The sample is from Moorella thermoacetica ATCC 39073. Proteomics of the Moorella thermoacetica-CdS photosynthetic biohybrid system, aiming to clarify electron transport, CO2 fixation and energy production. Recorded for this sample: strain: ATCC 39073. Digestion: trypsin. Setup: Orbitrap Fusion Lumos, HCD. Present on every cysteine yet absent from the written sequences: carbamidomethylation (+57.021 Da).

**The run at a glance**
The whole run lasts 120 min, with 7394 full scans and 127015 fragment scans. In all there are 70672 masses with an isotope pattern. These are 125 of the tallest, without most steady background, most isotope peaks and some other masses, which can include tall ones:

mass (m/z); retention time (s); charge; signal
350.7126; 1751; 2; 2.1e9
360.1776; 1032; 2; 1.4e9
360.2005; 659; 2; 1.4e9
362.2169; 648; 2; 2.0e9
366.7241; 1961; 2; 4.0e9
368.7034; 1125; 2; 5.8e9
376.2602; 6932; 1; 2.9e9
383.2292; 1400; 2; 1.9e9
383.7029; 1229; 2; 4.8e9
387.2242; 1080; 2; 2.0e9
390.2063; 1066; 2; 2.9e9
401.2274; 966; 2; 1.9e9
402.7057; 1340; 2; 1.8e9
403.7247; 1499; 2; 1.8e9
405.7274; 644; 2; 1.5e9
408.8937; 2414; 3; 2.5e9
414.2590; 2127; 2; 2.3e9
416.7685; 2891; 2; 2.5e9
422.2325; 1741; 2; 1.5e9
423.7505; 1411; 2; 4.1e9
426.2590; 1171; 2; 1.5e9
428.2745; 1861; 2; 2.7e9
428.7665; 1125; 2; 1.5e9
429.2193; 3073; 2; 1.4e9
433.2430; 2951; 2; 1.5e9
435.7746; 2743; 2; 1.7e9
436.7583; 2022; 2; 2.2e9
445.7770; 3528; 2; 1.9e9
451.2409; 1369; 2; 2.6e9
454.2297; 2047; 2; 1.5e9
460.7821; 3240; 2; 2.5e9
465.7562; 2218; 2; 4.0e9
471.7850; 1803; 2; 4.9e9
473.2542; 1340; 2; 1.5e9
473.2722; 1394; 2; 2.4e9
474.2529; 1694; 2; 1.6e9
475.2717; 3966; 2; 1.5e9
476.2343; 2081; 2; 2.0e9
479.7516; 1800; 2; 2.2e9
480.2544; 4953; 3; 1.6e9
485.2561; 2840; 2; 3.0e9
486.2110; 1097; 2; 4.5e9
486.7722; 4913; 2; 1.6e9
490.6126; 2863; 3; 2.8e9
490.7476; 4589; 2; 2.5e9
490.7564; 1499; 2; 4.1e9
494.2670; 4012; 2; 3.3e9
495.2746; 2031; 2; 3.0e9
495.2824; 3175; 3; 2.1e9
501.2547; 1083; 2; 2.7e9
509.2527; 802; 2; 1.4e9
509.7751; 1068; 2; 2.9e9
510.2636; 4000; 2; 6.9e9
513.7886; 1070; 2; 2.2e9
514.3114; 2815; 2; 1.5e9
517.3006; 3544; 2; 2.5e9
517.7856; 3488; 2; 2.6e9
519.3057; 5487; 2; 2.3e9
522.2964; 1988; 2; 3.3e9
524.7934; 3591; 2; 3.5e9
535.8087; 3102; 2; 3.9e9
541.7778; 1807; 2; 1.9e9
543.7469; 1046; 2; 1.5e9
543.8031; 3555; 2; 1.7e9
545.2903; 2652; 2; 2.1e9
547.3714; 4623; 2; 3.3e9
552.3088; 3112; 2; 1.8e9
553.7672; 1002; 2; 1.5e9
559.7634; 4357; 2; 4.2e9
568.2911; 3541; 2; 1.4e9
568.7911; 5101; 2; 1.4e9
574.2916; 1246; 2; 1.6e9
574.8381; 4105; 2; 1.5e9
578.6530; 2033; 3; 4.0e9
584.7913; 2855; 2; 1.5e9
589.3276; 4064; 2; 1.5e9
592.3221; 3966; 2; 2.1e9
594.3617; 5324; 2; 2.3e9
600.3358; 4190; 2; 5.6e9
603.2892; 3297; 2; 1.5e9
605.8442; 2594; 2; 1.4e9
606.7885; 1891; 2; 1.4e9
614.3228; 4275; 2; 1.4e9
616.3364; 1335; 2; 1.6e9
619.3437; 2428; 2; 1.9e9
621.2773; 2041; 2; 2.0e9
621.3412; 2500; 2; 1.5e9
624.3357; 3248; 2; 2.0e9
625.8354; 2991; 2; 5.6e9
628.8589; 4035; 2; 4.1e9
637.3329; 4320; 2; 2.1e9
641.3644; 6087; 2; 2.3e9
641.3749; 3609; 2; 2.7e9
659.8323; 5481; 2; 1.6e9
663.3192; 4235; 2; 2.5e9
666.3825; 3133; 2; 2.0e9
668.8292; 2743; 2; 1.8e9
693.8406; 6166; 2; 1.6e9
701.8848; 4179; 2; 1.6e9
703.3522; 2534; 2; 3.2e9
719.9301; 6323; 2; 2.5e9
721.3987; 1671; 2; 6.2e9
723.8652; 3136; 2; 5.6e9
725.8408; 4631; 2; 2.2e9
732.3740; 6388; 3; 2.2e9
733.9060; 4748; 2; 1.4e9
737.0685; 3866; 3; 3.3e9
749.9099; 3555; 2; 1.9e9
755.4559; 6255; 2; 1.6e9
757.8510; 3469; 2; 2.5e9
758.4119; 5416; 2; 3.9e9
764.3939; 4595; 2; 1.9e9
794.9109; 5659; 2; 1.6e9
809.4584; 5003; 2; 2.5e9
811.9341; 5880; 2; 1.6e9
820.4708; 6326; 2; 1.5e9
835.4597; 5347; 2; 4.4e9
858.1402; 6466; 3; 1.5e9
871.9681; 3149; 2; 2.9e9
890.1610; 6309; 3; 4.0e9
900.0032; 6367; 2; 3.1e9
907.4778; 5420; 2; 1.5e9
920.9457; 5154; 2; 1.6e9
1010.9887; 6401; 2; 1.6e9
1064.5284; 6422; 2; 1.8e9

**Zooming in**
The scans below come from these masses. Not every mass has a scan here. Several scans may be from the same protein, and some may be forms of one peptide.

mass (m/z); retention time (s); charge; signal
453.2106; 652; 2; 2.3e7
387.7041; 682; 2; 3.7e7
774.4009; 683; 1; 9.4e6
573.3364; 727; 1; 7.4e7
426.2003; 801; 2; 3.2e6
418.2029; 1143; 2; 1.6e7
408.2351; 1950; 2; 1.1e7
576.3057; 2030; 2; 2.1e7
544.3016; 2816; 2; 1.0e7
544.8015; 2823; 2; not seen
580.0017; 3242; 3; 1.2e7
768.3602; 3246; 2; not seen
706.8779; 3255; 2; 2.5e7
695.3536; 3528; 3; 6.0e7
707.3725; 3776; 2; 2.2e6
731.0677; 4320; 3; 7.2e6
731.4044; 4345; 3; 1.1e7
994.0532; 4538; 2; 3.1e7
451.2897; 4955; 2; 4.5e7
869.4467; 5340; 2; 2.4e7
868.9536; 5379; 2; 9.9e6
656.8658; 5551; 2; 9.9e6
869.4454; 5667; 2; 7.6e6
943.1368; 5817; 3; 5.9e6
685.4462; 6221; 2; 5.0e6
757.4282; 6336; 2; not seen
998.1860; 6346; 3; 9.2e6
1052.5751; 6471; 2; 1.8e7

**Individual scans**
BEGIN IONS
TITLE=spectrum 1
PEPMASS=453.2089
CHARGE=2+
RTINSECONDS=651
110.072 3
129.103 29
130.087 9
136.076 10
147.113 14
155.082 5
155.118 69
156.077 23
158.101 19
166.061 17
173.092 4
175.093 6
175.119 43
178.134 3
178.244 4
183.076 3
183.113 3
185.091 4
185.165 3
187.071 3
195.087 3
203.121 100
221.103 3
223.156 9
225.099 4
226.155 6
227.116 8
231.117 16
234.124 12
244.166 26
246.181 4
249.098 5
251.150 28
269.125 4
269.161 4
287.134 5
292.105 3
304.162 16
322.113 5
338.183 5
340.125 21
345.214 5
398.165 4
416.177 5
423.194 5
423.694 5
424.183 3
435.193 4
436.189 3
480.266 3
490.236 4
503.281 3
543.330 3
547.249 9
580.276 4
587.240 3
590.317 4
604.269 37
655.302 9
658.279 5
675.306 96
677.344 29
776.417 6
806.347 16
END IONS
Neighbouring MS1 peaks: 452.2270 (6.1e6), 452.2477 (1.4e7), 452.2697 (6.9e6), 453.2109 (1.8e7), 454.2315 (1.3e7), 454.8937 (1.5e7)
Putative peptide: VMAGGGEER - fairly high, 90%
Marked peaks: y1 at 175.119, y2 at 304.162, y5 at 547.249, y6 at 604.269, y7 at 675.306, y8 at 806.347, b2 at 231.117, y2-NH3 at 287.134, y3-NH3 at 416.177, y6-NH3 at 587.240, y7-NH3 at 658.279, a2 at 203.121, int(GE) at 187.071

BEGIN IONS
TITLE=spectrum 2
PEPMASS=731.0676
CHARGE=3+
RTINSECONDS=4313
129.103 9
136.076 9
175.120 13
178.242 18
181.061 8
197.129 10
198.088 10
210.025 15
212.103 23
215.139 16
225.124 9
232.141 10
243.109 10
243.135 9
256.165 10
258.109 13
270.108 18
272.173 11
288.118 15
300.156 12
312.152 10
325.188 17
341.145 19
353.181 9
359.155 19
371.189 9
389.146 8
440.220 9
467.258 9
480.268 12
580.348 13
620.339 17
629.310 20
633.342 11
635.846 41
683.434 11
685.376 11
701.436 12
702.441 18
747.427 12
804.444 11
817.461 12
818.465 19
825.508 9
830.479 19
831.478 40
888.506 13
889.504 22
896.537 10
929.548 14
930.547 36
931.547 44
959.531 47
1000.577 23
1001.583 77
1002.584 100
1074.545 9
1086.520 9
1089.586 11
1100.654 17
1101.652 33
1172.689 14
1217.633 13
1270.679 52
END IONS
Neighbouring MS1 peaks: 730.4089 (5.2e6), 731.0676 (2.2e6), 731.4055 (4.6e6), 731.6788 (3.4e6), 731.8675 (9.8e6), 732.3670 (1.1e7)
Putative peptide: QNPNLAALVPVDPNKPYNVK - fairly high, 90%
Marked peaks: y5 at 620.339, y8 at 959.531, y8++ at 480.268, y11 at 1270.679, y11++ at 635.846, y12++ at 685.376, b2 at 243.109, y1-H2O at 129.103, int(LAA) at 256.165, int(PNL) at 325.188, int(PNLAA) at 467.258, int(PNLAAL) at 580.348, immonium Y at 136.076

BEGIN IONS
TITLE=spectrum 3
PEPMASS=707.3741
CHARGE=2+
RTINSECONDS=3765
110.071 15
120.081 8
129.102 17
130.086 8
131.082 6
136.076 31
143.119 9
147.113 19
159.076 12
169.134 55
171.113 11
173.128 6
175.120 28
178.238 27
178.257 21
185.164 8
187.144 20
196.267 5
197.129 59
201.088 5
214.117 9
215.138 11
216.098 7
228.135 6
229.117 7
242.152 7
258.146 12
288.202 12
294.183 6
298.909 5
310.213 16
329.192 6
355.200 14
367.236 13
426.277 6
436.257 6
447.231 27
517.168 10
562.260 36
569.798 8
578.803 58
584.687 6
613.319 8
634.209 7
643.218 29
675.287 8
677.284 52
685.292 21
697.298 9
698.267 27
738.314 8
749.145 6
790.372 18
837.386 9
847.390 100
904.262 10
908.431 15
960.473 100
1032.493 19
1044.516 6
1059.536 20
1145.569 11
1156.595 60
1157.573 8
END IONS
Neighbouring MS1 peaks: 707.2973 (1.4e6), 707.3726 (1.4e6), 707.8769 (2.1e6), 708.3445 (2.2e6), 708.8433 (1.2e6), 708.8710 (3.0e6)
Putative peptide: TGVPVIGLN(deam)DSGGAR - high, 99%
Marked peaks: y1 at 175.120, y5 at 447.231, y6 at 562.260, y7 at 677.284, y8 at 790.372, y9 at 847.390, y10 at 960.473, y11 at 1059.536, y12 at 1156.595, y12++ at 578.803, b2 at 159.076, b3 at 258.146, b4 at 355.200, y12-H2O++ at 569.798, b5-H2O at 436.257, a2 at 131.082, int(IG-CO) at 143.119, int(VP-CO) at 169.134, int(IG) at 171.113, int(VP) at 197.129, int(LN(deam)) at 229.117, int(PVI) at 310.213, int(PVIG) at 367.236

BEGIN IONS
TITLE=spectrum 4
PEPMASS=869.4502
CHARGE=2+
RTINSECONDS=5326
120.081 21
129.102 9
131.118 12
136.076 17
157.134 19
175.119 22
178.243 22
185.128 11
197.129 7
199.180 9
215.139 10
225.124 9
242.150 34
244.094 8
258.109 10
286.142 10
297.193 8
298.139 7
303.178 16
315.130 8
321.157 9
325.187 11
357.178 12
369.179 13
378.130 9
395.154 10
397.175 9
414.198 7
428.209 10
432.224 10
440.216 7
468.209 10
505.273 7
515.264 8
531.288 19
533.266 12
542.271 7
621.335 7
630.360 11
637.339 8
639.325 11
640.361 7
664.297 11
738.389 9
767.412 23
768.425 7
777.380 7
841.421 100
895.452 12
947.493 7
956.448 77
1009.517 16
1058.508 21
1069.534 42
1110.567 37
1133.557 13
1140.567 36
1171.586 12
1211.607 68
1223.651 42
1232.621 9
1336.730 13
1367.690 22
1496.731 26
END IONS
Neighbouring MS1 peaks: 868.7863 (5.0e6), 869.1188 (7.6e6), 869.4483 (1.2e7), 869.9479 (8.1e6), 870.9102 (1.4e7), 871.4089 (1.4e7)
Putative peptide: IQEGVAALN(deam)GYGEIFR - fairly high, 90%
Marked peaks: y1 at 175.119, y5 at 621.335, y7 at 841.421, y8 at 956.448, y9 at 1069.534, y10 at 1140.567, y11 at 1211.607, y13 at 1367.690, y14 at 1496.731, b2 at 242.150, b4 at 428.209, b2-NH3 at 225.124, int(AL-CO) at 157.134, int(AL) at 185.128, int(QE) at 258.109, int(EGV) at 286.142, int(QEG) at 315.130, int(EGVA) at 357.178, int(QEGV) at 414.198, immonium F at 120.081, immonium Y at 136.076

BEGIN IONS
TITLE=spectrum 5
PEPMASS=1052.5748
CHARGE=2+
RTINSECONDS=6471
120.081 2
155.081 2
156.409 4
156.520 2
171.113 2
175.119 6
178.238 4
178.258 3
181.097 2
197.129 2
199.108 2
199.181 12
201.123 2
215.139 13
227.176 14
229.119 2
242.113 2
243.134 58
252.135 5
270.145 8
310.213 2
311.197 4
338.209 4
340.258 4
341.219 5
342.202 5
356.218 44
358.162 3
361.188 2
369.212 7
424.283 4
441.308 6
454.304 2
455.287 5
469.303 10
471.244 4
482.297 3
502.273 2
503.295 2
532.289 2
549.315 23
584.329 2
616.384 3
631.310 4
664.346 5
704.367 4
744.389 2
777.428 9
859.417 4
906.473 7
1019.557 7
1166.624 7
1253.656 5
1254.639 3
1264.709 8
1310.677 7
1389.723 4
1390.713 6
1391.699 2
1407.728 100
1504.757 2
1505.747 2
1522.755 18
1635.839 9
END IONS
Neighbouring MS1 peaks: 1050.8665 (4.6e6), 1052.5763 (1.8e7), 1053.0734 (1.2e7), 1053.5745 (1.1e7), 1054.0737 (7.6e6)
Putative peptide: LELLLDPGSFLELDQFVR - high, 99%
Marked peaks: y1 at 175.119, y4 at 549.315, y5 at 664.346, y6 at 777.428, y7 at 906.473, y8 at 1019.557, y9 at 1166.624, y10 at 1253.656, y11 at 1310.677, y12 at 1407.728, y12++ at 704.367, y13 at 1522.755, y14 at 1635.839, b2 at 243.134, b3 at 356.218, b4 at 469.303, y4-NH3 at 532.289, y12-H2O at 1389.723, y12-NH3 at 1390.713, y13-H2O at 1504.757, b3-H2O at 338.209, a2 at 215.139, a4 at 441.308, int(PG) at 155.081, int(LL-CO) at 199.181, int(LD-CO) at 201.123, int(LL) at 227.176, int(LD) at 229.119, int(PGS) at 242.113, int(LLL) at 340.258, int(LLD) at 342.202, int(ELD) at 358.162, int(LLLD) at 455.287, int(LELD) at 471.244, int(PGSFLE) at 631.310, immonium F at 120.081

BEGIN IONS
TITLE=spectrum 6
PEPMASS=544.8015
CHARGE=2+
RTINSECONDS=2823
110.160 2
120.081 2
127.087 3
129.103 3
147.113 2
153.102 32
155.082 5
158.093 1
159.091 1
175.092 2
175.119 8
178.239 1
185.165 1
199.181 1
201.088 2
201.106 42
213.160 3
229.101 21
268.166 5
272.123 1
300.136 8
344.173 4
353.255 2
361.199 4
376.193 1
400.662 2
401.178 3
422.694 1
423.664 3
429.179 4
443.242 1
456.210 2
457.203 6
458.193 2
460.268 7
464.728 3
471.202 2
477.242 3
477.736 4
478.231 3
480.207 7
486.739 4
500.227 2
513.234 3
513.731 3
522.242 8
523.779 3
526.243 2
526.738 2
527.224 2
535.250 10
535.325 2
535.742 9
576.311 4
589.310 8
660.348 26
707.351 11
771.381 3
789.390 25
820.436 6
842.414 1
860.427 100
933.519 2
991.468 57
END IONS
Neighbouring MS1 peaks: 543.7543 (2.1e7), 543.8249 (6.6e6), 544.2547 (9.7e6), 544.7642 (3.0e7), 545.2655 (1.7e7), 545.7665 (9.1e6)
Putative peptide: GPLIMVTGGSR selected as M+1 - fairly high, 90%
Marked peaks: y1 at 175.119, y4 at 376.193, y5 at 477.242, y6 at 576.311, y7 at 707.351, y8 at 820.436, y9 at 933.519, b2 at 155.082, b3 at 268.166, y1-NH3 at 158.093, a2 at 127.087

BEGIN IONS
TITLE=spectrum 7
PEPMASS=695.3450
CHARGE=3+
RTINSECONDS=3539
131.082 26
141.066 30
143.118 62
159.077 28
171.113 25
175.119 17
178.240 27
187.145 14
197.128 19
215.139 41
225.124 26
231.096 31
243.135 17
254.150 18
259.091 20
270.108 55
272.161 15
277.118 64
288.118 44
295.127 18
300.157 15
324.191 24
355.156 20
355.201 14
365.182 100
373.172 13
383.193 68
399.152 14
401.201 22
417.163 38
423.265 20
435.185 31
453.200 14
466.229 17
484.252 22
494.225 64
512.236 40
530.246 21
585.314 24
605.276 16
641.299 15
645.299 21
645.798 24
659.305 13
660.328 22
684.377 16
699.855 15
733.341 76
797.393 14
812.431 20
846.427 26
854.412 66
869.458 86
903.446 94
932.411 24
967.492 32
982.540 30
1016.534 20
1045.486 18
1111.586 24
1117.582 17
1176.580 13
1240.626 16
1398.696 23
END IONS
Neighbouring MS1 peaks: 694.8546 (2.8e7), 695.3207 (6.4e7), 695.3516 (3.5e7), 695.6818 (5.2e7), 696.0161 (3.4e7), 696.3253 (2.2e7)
Putative peptide: AVTGEEVSAEELGGAVTHATR - high, 98%
Marked peaks: y1 at 175.119, y5 at 585.314, y6 at 684.377, y8 at 812.431, y9 at 869.458, y10 at 982.540, y11 at 1111.586, y12 at 1240.626, y14 at 1398.696, y14++ at 699.855, b2 at 171.113, b3 at 272.161, b3-H2O at 254.150, a2 at 143.118, int(TGE-H2O) at 270.108, int(TGE) at 288.118, int(ELG) at 300.157, int(TGEE) at 417.163
Probably co-isolated: DGVTLGIGAGQMNR (2+, m/z 694.85): b4 at 373.172, y7 at 733.341, y8 at 846.427, y9 at 903.446, y10 at 1016.534, y11 at 1117.582

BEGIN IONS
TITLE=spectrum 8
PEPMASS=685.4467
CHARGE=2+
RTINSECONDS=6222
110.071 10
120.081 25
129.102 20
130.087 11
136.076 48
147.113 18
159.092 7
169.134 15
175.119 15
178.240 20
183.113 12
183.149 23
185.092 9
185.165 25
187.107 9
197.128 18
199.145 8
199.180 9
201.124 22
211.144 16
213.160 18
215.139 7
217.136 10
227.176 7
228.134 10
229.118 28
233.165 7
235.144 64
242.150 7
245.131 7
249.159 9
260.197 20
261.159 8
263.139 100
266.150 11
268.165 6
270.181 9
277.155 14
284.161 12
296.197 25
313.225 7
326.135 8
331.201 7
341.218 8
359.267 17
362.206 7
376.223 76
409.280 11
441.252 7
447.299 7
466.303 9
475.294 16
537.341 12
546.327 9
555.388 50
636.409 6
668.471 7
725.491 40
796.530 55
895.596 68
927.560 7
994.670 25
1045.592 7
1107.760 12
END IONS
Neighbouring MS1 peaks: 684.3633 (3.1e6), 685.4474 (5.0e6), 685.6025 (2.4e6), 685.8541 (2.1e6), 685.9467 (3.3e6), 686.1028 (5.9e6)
Putative peptide: VYLVVAGLPVVLK - high, 99%
Marked peaks: y1 at 147.113, y2 at 260.197, y3 at 359.267, y5 at 555.388, y6 at 668.471, y7 at 725.491, y8 at 796.530, y9 at 895.596, y10 at 994.670, y11 at 1107.760, b2 at 263.139, b3 at 376.223, b4 at 475.294, y1-H2O at 129.102, y1-NH3 at 130.087, b2-H2O at 245.131, a2 at 235.144, a4 at 447.299, int(PV-CO) at 169.134, int(LP-CO) at 183.149, int(LV-CO) at 185.165, int(PV) at 197.128, int(VV) at 199.145, int(LP) at 211.144, int(LV) at 213.160, int(VAG) at 228.134, int(AGL) at 242.150, int(YL-CO) at 249.159, int(GLP) at 268.165, int(VVA) at 270.181, int(YL) at 277.155, int(PVV) at 296.197, int(VAGL) at 341.218, int(LPVV) at 409.280, immonium Y at 136.076

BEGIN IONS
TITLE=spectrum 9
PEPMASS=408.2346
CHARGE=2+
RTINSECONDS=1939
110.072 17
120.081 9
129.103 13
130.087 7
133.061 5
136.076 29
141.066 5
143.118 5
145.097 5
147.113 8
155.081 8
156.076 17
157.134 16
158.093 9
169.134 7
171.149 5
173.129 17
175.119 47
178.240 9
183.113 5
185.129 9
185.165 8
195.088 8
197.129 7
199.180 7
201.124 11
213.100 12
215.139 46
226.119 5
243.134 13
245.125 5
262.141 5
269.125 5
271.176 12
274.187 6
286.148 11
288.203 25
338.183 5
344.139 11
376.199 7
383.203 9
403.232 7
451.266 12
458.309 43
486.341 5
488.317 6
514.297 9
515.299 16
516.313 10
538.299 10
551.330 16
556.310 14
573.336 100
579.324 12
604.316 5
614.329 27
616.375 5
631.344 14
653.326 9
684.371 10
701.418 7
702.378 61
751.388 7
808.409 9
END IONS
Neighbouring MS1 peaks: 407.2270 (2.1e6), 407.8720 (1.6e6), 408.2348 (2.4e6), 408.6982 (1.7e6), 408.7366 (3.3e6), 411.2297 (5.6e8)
Putative peptide: LADLEVR - fairly high, 95%
Marked peaks: y1 at 175.119, y2 at 274.187, y3 at 403.232, y4 at 516.313, y5 at 631.344, y6 at 702.378, b2 at 185.129, y1-NH3 at 158.093, y6-H2O at 684.371, a2 at 157.134

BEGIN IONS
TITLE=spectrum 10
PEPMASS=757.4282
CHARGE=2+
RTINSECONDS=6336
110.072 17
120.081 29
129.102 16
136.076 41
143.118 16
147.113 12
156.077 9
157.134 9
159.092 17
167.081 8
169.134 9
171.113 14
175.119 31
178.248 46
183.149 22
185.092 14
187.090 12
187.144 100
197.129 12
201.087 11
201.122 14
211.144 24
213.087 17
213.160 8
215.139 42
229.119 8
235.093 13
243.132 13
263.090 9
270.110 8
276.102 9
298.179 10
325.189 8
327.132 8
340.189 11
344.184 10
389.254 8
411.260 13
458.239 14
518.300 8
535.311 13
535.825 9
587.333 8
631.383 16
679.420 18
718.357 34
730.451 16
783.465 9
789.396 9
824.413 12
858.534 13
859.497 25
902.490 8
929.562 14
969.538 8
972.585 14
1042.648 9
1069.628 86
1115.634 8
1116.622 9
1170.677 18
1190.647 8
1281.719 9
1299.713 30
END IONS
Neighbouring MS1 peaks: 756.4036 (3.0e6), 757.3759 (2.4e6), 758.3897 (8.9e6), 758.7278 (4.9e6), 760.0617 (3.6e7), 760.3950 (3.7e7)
Putative peptide: TIETPLEVIETIR - high, 99%
Marked peaks: y1 at 175.119, y3 at 389.254, y4 at 518.300, y5 at 631.383, y6 at 730.451, y7 at 859.497, y8 at 972.585, y9 at 1069.628, y9++ at 535.311, y10 at 1170.677, y11 at 1299.713, b2 at 215.139, b3 at 344.184, y11-H2O at 1281.719, b2-H2O at 197.129, a2 at 187.144, int(PLE) at 340.189

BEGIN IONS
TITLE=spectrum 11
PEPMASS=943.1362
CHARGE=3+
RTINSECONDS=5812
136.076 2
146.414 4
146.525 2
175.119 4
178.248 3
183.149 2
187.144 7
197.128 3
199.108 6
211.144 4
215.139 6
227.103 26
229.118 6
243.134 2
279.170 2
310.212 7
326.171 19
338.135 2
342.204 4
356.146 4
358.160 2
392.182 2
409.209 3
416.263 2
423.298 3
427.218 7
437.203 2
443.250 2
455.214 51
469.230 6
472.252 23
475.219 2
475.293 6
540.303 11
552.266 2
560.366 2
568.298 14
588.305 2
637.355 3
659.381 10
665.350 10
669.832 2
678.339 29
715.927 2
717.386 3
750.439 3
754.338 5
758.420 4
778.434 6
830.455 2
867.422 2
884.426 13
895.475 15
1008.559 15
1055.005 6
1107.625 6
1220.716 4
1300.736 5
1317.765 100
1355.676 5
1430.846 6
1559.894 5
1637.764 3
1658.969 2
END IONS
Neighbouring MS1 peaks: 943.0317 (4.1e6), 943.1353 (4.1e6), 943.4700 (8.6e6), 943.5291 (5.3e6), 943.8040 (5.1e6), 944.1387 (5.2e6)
Putative peptide: TLLDYLPANNLEDPPFRPSSDPAER - fairly high, 90%
Marked peaks: y1 at 175.119, y4 at 472.252, y12 at 1355.676, y12++ at 678.339, y19++ at 1055.005, b2 at 215.139, b4 at 443.250, y12-NH3++ at 669.832, b2-H2O at 197.128, b3-H2O at 310.212, b5-H2O at 588.305, a2 at 187.144, immonium Y at 136.076

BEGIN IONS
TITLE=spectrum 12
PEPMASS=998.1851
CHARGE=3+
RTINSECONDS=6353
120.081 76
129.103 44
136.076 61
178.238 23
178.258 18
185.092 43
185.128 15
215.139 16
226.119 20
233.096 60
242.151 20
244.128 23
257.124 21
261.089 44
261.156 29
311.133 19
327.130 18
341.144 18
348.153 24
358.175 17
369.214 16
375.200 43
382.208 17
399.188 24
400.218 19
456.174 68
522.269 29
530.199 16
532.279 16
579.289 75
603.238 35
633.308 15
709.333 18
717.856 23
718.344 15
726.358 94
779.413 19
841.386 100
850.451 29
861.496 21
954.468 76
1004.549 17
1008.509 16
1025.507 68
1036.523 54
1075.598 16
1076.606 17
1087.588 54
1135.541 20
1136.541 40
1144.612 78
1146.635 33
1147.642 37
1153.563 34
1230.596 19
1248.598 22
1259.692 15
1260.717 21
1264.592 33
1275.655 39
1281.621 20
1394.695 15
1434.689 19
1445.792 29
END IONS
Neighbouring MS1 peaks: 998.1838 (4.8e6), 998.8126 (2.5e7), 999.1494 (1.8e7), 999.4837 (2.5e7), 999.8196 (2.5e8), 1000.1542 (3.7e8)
Putative peptide: SLGADHVVAWPTAEIAVMGPEGAANIIFR - fairly high, 90%
Marked peaks: y8 at 861.496, y10 at 1087.588, y11 at 1144.612, y12 at 1275.655, b8 at 779.413, b9 at 850.451, b10 at 1036.523, b14++ at 717.856, immonium F at 120.081

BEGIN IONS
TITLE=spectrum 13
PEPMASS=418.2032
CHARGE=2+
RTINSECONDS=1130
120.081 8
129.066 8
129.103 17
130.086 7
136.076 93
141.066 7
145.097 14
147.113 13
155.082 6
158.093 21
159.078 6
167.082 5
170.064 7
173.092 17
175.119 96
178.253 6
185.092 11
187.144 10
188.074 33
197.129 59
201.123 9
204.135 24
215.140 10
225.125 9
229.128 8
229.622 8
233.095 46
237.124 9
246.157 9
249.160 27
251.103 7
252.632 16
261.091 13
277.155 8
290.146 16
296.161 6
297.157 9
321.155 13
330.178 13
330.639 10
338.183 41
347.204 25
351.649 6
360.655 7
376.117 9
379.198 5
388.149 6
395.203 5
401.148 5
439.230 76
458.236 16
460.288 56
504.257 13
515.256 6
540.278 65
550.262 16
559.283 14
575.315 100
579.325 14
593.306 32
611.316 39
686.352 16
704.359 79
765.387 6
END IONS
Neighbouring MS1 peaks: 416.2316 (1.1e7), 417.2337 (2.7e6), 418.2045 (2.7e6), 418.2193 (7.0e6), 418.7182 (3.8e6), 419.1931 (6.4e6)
Putative peptide: MEDITAR - high, 99%
Marked peaks: y1 at 175.119, y2 at 246.157, y3 at 347.204, y4 at 460.288, y5 at 575.315, y6 at 704.359, b2 at 261.091, b3 at 376.117, y1-NH3 at 158.093, y2-NH3 at 229.128, y3-NH3 at 330.178, y6-H2O at 686.352, a2 at 233.095

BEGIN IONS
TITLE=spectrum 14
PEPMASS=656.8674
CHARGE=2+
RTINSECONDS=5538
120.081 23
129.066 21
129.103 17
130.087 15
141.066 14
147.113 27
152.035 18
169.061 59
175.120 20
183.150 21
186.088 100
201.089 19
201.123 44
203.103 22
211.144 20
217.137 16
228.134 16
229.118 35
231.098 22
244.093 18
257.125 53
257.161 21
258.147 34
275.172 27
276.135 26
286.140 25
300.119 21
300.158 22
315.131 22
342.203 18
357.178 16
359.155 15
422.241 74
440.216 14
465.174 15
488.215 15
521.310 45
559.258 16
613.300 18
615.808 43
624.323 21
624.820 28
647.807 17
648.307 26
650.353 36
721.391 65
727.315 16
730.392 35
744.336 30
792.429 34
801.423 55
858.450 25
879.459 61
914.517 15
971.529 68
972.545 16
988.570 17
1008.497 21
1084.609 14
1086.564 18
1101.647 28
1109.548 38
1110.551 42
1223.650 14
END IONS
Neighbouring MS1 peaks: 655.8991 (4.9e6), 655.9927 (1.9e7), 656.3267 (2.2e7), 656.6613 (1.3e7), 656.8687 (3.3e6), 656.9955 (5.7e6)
Putative peptide: DLLGLANQELAR - fairly high, 90%
Marked peaks: y1 at 175.120, y6 at 730.392, y7 at 801.423, y8 at 914.517, y9 at 971.529, y10 at 1084.609, b2 at 229.118, b3 at 342.203, y6-NH3++ at 357.178, a2 at 201.123

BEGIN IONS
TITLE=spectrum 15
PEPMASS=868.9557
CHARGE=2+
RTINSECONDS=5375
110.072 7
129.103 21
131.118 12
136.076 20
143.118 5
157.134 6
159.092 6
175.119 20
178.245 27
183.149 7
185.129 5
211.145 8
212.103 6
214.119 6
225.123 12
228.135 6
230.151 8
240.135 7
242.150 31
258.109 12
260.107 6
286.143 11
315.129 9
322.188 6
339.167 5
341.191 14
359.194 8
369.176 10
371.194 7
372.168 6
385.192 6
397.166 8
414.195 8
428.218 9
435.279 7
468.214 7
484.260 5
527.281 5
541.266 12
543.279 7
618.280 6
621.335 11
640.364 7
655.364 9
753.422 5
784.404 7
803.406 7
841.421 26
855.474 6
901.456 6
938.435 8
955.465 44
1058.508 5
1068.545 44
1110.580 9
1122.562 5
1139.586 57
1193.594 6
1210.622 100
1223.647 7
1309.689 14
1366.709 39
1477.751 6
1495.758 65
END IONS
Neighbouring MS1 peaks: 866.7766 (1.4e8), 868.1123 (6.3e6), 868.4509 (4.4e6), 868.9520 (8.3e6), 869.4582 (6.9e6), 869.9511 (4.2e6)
Relative to scan 4, the neutral mass is about 0.99 Da lighter. Shared peaks include scan 4's b2, b4, y1, y5 and y7. Shifted by that mass: scan 4's y8 to 955.465, y9 to 1068.545, y10 to 1139.586, y11 to 1210.622, y13 to 1366.709.
Putative peptide: IQEGVAALNGYGEIFR - high, 99%
Marked peaks: y1 at 175.119, y2 at 322.188, y5 at 621.335, y6 at 784.404, y7 at 841.421, y8 at 955.465, y9 at 1068.545, y10 at 1139.586, y11 at 1210.622, y12 at 1309.689, y13 at 1366.709, y14 at 1495.758, b2 at 242.150, b3 at 371.194, b4 at 428.218, b5 at 527.281, y8-NH3 at 938.435, y10-NH3 at 1122.562, y11-NH3 at 1193.594, y14-H2O at 1477.751, y15-H2O++ at 803.406, b2-NH3 at 225.123, int(AL-CO) at 157.134, int(AL) at 185.129, int(LN) at 228.135, int(QE) at 258.109, int(QEG) at 315.129, int(QEGV) at 414.195, immonium Y at 136.076

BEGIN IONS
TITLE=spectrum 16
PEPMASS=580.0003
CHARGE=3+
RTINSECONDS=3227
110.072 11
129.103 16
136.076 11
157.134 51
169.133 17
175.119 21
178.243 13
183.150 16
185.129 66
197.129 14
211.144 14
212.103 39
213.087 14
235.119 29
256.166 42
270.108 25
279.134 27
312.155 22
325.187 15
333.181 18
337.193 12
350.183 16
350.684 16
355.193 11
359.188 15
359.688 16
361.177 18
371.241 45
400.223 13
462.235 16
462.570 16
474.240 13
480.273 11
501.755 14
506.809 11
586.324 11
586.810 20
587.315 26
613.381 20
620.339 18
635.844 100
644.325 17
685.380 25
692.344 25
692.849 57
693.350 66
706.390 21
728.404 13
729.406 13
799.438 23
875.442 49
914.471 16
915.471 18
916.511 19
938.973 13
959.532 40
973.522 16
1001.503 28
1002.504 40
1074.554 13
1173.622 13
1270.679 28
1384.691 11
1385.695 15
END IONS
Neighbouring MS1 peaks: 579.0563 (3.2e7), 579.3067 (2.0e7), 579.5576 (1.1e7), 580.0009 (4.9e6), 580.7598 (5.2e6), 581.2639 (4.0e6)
Against scan 2, this peptide measures about 453.20 Da lighter. Recurring here: scan 2's y5, y8, y8++, y11, y11++ and y12++.
Putative peptide: LAALVPVDPNKPYNVK - high, 99%
Marked peaks: y5 at 620.339, y8 at 959.532, y8++ at 480.273, y9 at 1074.554, y10 at 1173.622, y10++ at 587.315, y11 at 1270.679, y11++ at 635.844, y12++ at 685.380, b2 at 185.129, b3 at 256.166, y1-H2O at 129.103, b10-NH3 at 973.522, a2 at 157.134, int(PVD) at 312.155, immonium Y at 136.076

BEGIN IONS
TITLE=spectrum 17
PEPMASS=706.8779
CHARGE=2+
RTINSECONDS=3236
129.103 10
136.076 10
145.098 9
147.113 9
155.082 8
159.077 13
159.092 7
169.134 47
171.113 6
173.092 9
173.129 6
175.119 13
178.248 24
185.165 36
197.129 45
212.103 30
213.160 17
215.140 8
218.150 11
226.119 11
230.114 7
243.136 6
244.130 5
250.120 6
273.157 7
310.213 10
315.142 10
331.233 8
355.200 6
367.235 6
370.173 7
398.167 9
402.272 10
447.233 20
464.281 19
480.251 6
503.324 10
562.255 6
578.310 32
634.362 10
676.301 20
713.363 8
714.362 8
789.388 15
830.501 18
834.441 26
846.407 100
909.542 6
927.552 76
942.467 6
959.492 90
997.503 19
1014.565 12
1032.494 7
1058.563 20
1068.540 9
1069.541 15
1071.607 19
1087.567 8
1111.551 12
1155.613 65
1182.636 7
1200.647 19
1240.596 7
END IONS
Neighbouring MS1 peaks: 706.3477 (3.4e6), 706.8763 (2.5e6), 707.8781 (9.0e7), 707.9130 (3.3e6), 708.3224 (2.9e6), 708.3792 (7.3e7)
Against scan 3, this peptide measures about 0.99 Da lighter. Shared peaks include scan 3's b2, b4, y1, y5 and y6. Moved by the same mass: scan 3's y7 to 676.301, y8 to 789.388, y9 to 846.407, y10 to 959.492, y11 to 1058.563.
Putative peptide: TGVPVIGLNDSGGAR - high, 99%
Marked peaks: y1 at 175.119, y5 at 447.233, y6 at 562.255, y7 at 676.301, y8 at 789.388, y9 at 846.407, y10 at 959.492, y10++ at 480.251, y11 at 1058.563, y12 at 1155.613, y12++ at 578.310, b2 at 159.077, b4 at 355.200, y10-NH3 at 942.467, int(PVI) at 310.213, int(PVIG) at 367.235
Probably co-isolated: VLEGSPPGLLTTTK (2+, m/z 706.91): y1 at 147.113, b2 at 213.160, y8 at 830.501, y9 at 927.552, y11 at 1071.607, y12 at 1200.647

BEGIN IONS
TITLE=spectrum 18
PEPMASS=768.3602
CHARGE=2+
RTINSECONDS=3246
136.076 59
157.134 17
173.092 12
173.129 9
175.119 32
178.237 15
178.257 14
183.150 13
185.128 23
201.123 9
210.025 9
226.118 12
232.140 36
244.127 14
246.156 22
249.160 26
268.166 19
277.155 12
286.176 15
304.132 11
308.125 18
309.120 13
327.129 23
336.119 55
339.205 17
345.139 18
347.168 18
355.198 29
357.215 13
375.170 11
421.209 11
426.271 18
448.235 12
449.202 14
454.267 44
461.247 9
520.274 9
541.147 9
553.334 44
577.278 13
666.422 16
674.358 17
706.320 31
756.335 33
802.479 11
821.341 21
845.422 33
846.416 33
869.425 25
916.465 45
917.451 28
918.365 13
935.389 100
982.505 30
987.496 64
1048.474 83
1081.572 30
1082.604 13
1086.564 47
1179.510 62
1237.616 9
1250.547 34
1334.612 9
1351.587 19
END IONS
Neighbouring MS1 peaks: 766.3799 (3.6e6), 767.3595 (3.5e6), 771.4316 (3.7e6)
Putative peptide: LATAMINDEEMAAR - high, 99%
Marked peaks: y1 at 175.119, y2 at 246.156, y4 at 448.235, y5 at 577.278, y6 at 706.320, y7 at 821.341, y8 at 935.389, y9 at 1048.474, y10 at 1179.510, y11 at 1250.547, y12 at 1351.587, b2 at 185.128, b3 at 286.176, b4 at 357.215, y8-NH3 at 918.365, b3-H2O at 268.166, b4-H2O at 339.205, a2 at 157.134, int(ATA-H2O) at 226.118, int(ATA) at 244.127, int(TAM) at 304.132, int(ATAM) at 375.170

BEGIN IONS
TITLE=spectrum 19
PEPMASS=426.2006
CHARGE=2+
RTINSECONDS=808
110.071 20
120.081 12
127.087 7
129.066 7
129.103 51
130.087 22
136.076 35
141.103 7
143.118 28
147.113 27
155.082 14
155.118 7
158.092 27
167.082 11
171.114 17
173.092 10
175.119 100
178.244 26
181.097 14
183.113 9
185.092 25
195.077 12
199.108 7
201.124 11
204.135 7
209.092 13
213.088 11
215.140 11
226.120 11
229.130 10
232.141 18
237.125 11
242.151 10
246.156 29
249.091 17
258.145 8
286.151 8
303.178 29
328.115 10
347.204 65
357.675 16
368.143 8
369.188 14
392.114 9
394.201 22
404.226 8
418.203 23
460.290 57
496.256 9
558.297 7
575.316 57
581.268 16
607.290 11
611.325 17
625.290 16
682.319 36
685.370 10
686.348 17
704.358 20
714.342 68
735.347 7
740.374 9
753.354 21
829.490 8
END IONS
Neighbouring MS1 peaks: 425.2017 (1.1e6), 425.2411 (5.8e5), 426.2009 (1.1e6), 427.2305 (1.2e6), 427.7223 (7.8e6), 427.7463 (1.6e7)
Compared with scan 13, this peptide measures about 15.99 Da heavier. Recurring here: scan 13's y1, y2, y3, y4, y5 and y6. Shifted by that mass: scan 13's b3 to 392.114.
Putative peptide: M(ox)EDITAR - high, 99%
Marked peaks: y1 at 175.119, y2 at 246.156, y3 at 347.204, y4 at 460.290, y5 at 575.316, y6 at 704.358, b3 at 392.114, y1-NH3 at 158.092, y2-NH3 at 229.130, y6-H2O at 686.348, b2-CH4SO at 213.088, b3-CH4SO at 328.115, a2 at 249.091, prec-CH4SO++ at 394.201

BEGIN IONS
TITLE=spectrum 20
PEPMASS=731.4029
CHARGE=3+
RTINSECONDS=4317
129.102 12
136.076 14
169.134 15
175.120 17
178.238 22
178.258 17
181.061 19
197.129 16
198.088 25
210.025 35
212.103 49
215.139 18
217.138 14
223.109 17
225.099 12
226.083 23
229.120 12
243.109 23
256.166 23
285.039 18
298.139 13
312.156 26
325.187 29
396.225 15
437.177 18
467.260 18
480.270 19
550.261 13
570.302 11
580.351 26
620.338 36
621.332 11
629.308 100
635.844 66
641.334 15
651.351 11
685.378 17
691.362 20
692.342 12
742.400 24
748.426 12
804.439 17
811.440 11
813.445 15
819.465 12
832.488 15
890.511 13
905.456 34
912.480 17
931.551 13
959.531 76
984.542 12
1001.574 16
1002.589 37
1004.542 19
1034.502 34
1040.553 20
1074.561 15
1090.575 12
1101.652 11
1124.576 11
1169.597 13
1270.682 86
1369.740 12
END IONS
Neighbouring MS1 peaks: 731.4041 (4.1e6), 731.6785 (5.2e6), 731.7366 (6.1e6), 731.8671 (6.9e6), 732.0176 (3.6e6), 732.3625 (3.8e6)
Putative peptide: QNPNLAALVPVDPNKPYNVK selected as M+1 - fairly high, 90%
Marked peaks: y5 at 620.338, y8 at 959.531, y8++ at 480.270, y9 at 1074.561, y11 at 1270.682, y11++ at 635.844, y12 at 1369.740, y12++ at 685.378, b2 at 243.109, y1-H2O at 129.102, b2-H2O at 225.099, b2-NH3 at 226.083, b4-NH3 at 437.177, b5-NH3 at 550.261, b7-NH3 at 692.342, b8-H2O at 804.439, int(LAA) at 256.166, int(PVD) at 312.156, int(PNL) at 325.187, int(PNLA) at 396.225, int(PNLAA) at 467.260, int(PVDPNK) at 651.351, immonium Y at 136.076

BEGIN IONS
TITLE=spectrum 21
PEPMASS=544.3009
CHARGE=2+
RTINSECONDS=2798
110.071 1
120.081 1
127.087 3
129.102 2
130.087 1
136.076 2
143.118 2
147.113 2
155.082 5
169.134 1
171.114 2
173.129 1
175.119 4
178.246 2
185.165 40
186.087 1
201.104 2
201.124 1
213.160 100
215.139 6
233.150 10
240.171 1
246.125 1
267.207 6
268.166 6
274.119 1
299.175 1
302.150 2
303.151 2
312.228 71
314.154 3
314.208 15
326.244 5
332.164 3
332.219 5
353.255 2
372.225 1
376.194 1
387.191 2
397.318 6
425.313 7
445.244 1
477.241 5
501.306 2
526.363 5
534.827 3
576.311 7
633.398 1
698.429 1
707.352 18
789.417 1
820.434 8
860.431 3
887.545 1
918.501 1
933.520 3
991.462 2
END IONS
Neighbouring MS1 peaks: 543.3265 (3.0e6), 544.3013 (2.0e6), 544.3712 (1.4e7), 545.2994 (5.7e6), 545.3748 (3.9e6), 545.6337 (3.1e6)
Putative peptide: GPLIMVTGGSR - high, 99%
Marked peaks: y1 at 175.119, y4 at 376.194, y5 at 477.241, y6 at 576.311, y7 at 707.352, y8 at 820.434, y9 at 933.520, b2 at 155.082, b3 at 268.166, y3-NH3 at 302.150, a2 at 127.087, a3 at 240.171

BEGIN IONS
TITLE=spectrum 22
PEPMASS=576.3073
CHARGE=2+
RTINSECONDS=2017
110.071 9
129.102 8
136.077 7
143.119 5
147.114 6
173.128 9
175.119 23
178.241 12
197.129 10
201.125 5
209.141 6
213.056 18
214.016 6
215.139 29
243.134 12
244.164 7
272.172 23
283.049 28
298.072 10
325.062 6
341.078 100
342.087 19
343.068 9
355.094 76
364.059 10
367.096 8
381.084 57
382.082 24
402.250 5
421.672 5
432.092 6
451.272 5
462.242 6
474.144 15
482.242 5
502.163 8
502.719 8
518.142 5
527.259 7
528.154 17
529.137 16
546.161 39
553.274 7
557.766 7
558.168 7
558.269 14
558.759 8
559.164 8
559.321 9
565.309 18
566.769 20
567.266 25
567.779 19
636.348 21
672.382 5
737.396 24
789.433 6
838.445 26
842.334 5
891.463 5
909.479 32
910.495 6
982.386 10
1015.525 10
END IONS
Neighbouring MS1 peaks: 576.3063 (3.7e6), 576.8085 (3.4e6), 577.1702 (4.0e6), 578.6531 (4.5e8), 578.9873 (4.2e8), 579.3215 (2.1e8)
Putative peptide: ELATTAYQVR - high, 99%
Marked peaks: y1 at 175.119, y3 at 402.250, y4 at 565.309, y5 at 636.348, y6 at 737.396, y7 at 838.445, y8 at 909.479, b2 at 243.134, y8-H2O at 891.463, a2 at 215.139, immonium Y at 136.077

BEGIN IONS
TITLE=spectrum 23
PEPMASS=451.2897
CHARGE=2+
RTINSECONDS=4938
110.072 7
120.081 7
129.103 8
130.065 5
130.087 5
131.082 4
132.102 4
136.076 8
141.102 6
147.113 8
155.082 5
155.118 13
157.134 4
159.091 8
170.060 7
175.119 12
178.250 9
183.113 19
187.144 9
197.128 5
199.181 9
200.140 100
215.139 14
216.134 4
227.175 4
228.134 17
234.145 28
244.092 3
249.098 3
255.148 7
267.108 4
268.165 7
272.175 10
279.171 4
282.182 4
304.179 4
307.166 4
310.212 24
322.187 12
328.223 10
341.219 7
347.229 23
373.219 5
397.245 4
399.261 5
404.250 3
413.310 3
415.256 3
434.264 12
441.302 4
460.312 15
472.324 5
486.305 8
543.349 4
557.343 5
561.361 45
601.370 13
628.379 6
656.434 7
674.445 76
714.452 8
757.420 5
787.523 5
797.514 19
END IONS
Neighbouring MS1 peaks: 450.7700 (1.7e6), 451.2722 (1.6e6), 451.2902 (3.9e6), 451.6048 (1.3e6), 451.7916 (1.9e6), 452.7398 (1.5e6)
Putative peptide: NLLTLLSK - high, 99%
Marked peaks: y1 at 147.113, y2 at 234.145, y3 at 347.229, y4 at 460.312, y5 at 561.361, y6 at 674.445, y7 at 787.523, b2 at 228.134, b3 at 341.219, y1-H2O at 129.103, y1-NH3 at 130.087, y2-H2O at 216.134, y5-H2O at 543.349, y6-H2O at 656.434, a2 at 200.140, int(LT-CO) at 187.144, int(LT-H2O) at 197.128, int(LL-CO) at 199.181, int(LT) at 215.139, int(LL) at 227.175, int(LLT-H2O) at 310.212, int(LLT) at 328.223, int(TLLS) at 415.256

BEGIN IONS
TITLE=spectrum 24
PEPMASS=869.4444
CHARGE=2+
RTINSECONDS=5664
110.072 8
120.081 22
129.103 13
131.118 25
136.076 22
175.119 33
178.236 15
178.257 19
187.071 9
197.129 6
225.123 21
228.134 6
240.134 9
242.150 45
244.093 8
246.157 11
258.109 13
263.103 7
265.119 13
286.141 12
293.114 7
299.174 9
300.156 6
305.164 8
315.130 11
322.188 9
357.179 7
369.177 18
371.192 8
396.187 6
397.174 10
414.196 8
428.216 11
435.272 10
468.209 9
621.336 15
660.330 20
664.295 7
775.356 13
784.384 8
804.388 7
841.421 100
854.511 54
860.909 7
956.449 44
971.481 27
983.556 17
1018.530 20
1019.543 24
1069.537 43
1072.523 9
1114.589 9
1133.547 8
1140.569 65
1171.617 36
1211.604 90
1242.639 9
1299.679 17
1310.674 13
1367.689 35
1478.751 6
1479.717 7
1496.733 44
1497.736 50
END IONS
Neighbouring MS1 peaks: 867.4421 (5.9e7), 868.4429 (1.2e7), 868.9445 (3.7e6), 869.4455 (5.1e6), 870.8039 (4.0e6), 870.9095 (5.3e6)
Same precursor as scan 4, but 6 min later. The peaks in common include scan 4's y5, y7, y8, y9, y10, y11, y13 and y14.
Putative peptide: IQEGVAALN(deam)GYGEIFR - high, 99%
Marked peaks: y1 at 175.119, y2 at 322.188, y3 at 435.272, y5 at 621.336, y7 at 841.421, y8 at 956.449, y9 at 1069.537, y10 at 1140.569, y11 at 1211.604, y12 at 1310.674, y13 at 1367.689, y14 at 1496.733, b2 at 242.150, b3 at 371.192, b4 at 428.216, y2-NH3 at 305.164, y14-NH3 at 1479.717, y15-NH3++ at 804.388, b2-NH3 at 225.123, int(EG) at 187.071, int(GVA) at 228.134, int(QE) at 258.109, int(EGV) at 286.141, int(GVAA) at 299.174, int(ALN(deam)) at 300.156, int(QEG) at 315.130, int(EGVA) at 357.179, int(QEGV) at 414.196, immonium F at 120.081, immonium Y at 136.076, y14 iso1 at 1497.736

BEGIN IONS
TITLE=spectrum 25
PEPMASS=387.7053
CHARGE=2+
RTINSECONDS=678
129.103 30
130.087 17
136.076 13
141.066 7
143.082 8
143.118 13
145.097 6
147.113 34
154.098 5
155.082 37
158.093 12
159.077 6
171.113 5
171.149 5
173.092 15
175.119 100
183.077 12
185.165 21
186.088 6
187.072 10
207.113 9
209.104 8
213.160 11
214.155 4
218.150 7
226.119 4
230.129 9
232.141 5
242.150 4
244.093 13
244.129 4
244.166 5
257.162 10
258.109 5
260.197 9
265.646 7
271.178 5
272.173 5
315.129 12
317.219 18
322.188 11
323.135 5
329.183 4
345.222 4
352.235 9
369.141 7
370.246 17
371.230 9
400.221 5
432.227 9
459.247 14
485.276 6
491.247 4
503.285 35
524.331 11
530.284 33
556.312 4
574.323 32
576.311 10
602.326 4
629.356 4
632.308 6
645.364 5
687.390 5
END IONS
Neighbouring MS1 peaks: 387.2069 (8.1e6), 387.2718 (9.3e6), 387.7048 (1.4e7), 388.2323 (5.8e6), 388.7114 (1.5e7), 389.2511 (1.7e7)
Putative peptide: EAADAGIK - fairly high, 90%
Marked peaks: y1 at 147.113, y2 at 260.197, y3 at 317.219, y5 at 503.285, y6 at 574.323, y7 at 645.364, y1-H2O at 129.103, y1-NH3 at 130.087, y4-H2O at 370.246, y4-NH3 at 371.230, y5-H2O at 485.276, y6-H2O at 556.312, b2-H2O at 183.077, b4-H2O at 369.141, a2 at 173.092, a3 at 244.129, int(AGI) at 242.150, int(DAG) at 244.093, int(AAD) at 258.109, int(ADAG) at 315.129

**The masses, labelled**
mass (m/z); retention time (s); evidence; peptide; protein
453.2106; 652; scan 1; VMAGGGEER; Propionyl-CoA carboxylase carboxyltransferase subunit (Q2RJB9)
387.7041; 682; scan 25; EAADAGIK; -
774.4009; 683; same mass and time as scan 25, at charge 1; EAADAGIK; -
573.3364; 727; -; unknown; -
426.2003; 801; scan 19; M(ox)EDITAR; Propionyl-CoA carboxylase carboxyltransferase subunit (Q2RJB9)
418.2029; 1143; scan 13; MEDITAR; Propionyl-CoA carboxylase carboxyltransferase subunit (Q2RJB9)
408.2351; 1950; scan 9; LADLEVR; Propionyl-CoA carboxylase carboxyltransferase subunit (Q2RJB9)
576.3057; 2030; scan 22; ELATTAYQVR; Adenosylcobinamide kinase (Q2RJI8)
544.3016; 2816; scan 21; GPLIMVTGGSR; Adenosylcobinamide kinase (Q2RJI8)
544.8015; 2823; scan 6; GPLIMVTGGSR selected as M+1; Adenosylcobinamide kinase (Q2RJI8)
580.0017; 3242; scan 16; LAALVPVDPNKPYNVK; Propionyl-CoA carboxylase carboxyltransferase subunit (Q2RJB9)
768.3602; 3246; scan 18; LATAMINDEEMAAR; Adenosylcobinamide kinase (Q2RJI8)
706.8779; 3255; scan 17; TGVPVIGLNDSGGAR; Propionyl-CoA carboxylase carboxyltransferase subunit (Q2RJB9)
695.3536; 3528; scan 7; AVTGEEVSAEELGGAVTHATR; Propionyl-CoA carboxylase carboxyltransferase subunit (Q2RJB9)
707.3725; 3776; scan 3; TGVPVIGLN(deam)DSGGAR; Propionyl-CoA carboxylase carboxyltransferase subunit (Q2RJB9)
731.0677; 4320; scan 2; QNPNLAALVPVDPNKPYNVK; Propionyl-CoA carboxylase carboxyltransferase subunit (Q2RJB9)
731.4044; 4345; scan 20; QNPNLAALVPVDPNKPYNVK selected as M+1; Propionyl-CoA carboxylase carboxyltransferase subunit (Q2RJB9)
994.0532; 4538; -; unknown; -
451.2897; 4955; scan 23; NLLTLLSK; Propionyl-CoA carboxylase carboxyltransferase subunit (Q2RJB9)
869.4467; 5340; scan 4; IQEGVAALN(deam)GYGEIFR; Propionyl-CoA carboxylase carboxyltransferase subunit (Q2RJB9)
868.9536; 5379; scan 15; IQEGVAALNGYGEIFR; Propionyl-CoA carboxylase carboxyltransferase subunit (Q2RJB9)
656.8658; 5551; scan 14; DLLGLANQELAR; Adenosylcobinamide kinase (Q2RJI8)
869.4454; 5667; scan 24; IQEGVAALN(deam)GYGEIFR; Propionyl-CoA carboxylase carboxyltransferase subunit (Q2RJB9)
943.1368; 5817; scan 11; TLLDYLPANNLEDPPFRPSSDPAER; Propionyl-CoA carboxylase carboxyltransferase subunit (Q2RJB9)
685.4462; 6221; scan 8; VYLVVAGLPVVLK; Adenosylcobinamide kinase (Q2RJI8)
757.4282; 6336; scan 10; TIETPLEVIETIR; Adenosylcobinamide kinase (Q2RJI8)
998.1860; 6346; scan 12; SLGADHVVAWPTAEIAVMGPEGAANIIFR; Propionyl-CoA carboxylase carboxyltransferase subunit (Q2RJB9)
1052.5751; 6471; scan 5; LELLLDPGSFLELDQFVR; Propionyl-CoA carboxylase carboxyltransferase subunit (Q2RJB9)

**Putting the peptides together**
- Scans 1, 2, 3, 4, 5, 7, 9, 11, 12, 13, 15, 16, 17, 19, 20, 23 and 24: 12 peptides of Propionyl-CoA carboxylase carboxyltransferase subunit (Moth_1156, Q2RJB9). These scans cover residues 1-14, 18-26, 42-59, 121-151, 203-223, 243-287, 416-444 and 496-503 of its 517 residues.
- Scans 6, 8, 10, 14, 18, 21 and 22: 6 peptides of Adenosylcobinamide kinase (Moth_1087, Q2RJI8). These scans cover residues 4-14, 35-48, 62-74, 123-132, 158-169 and 174-186 of its 195 residues.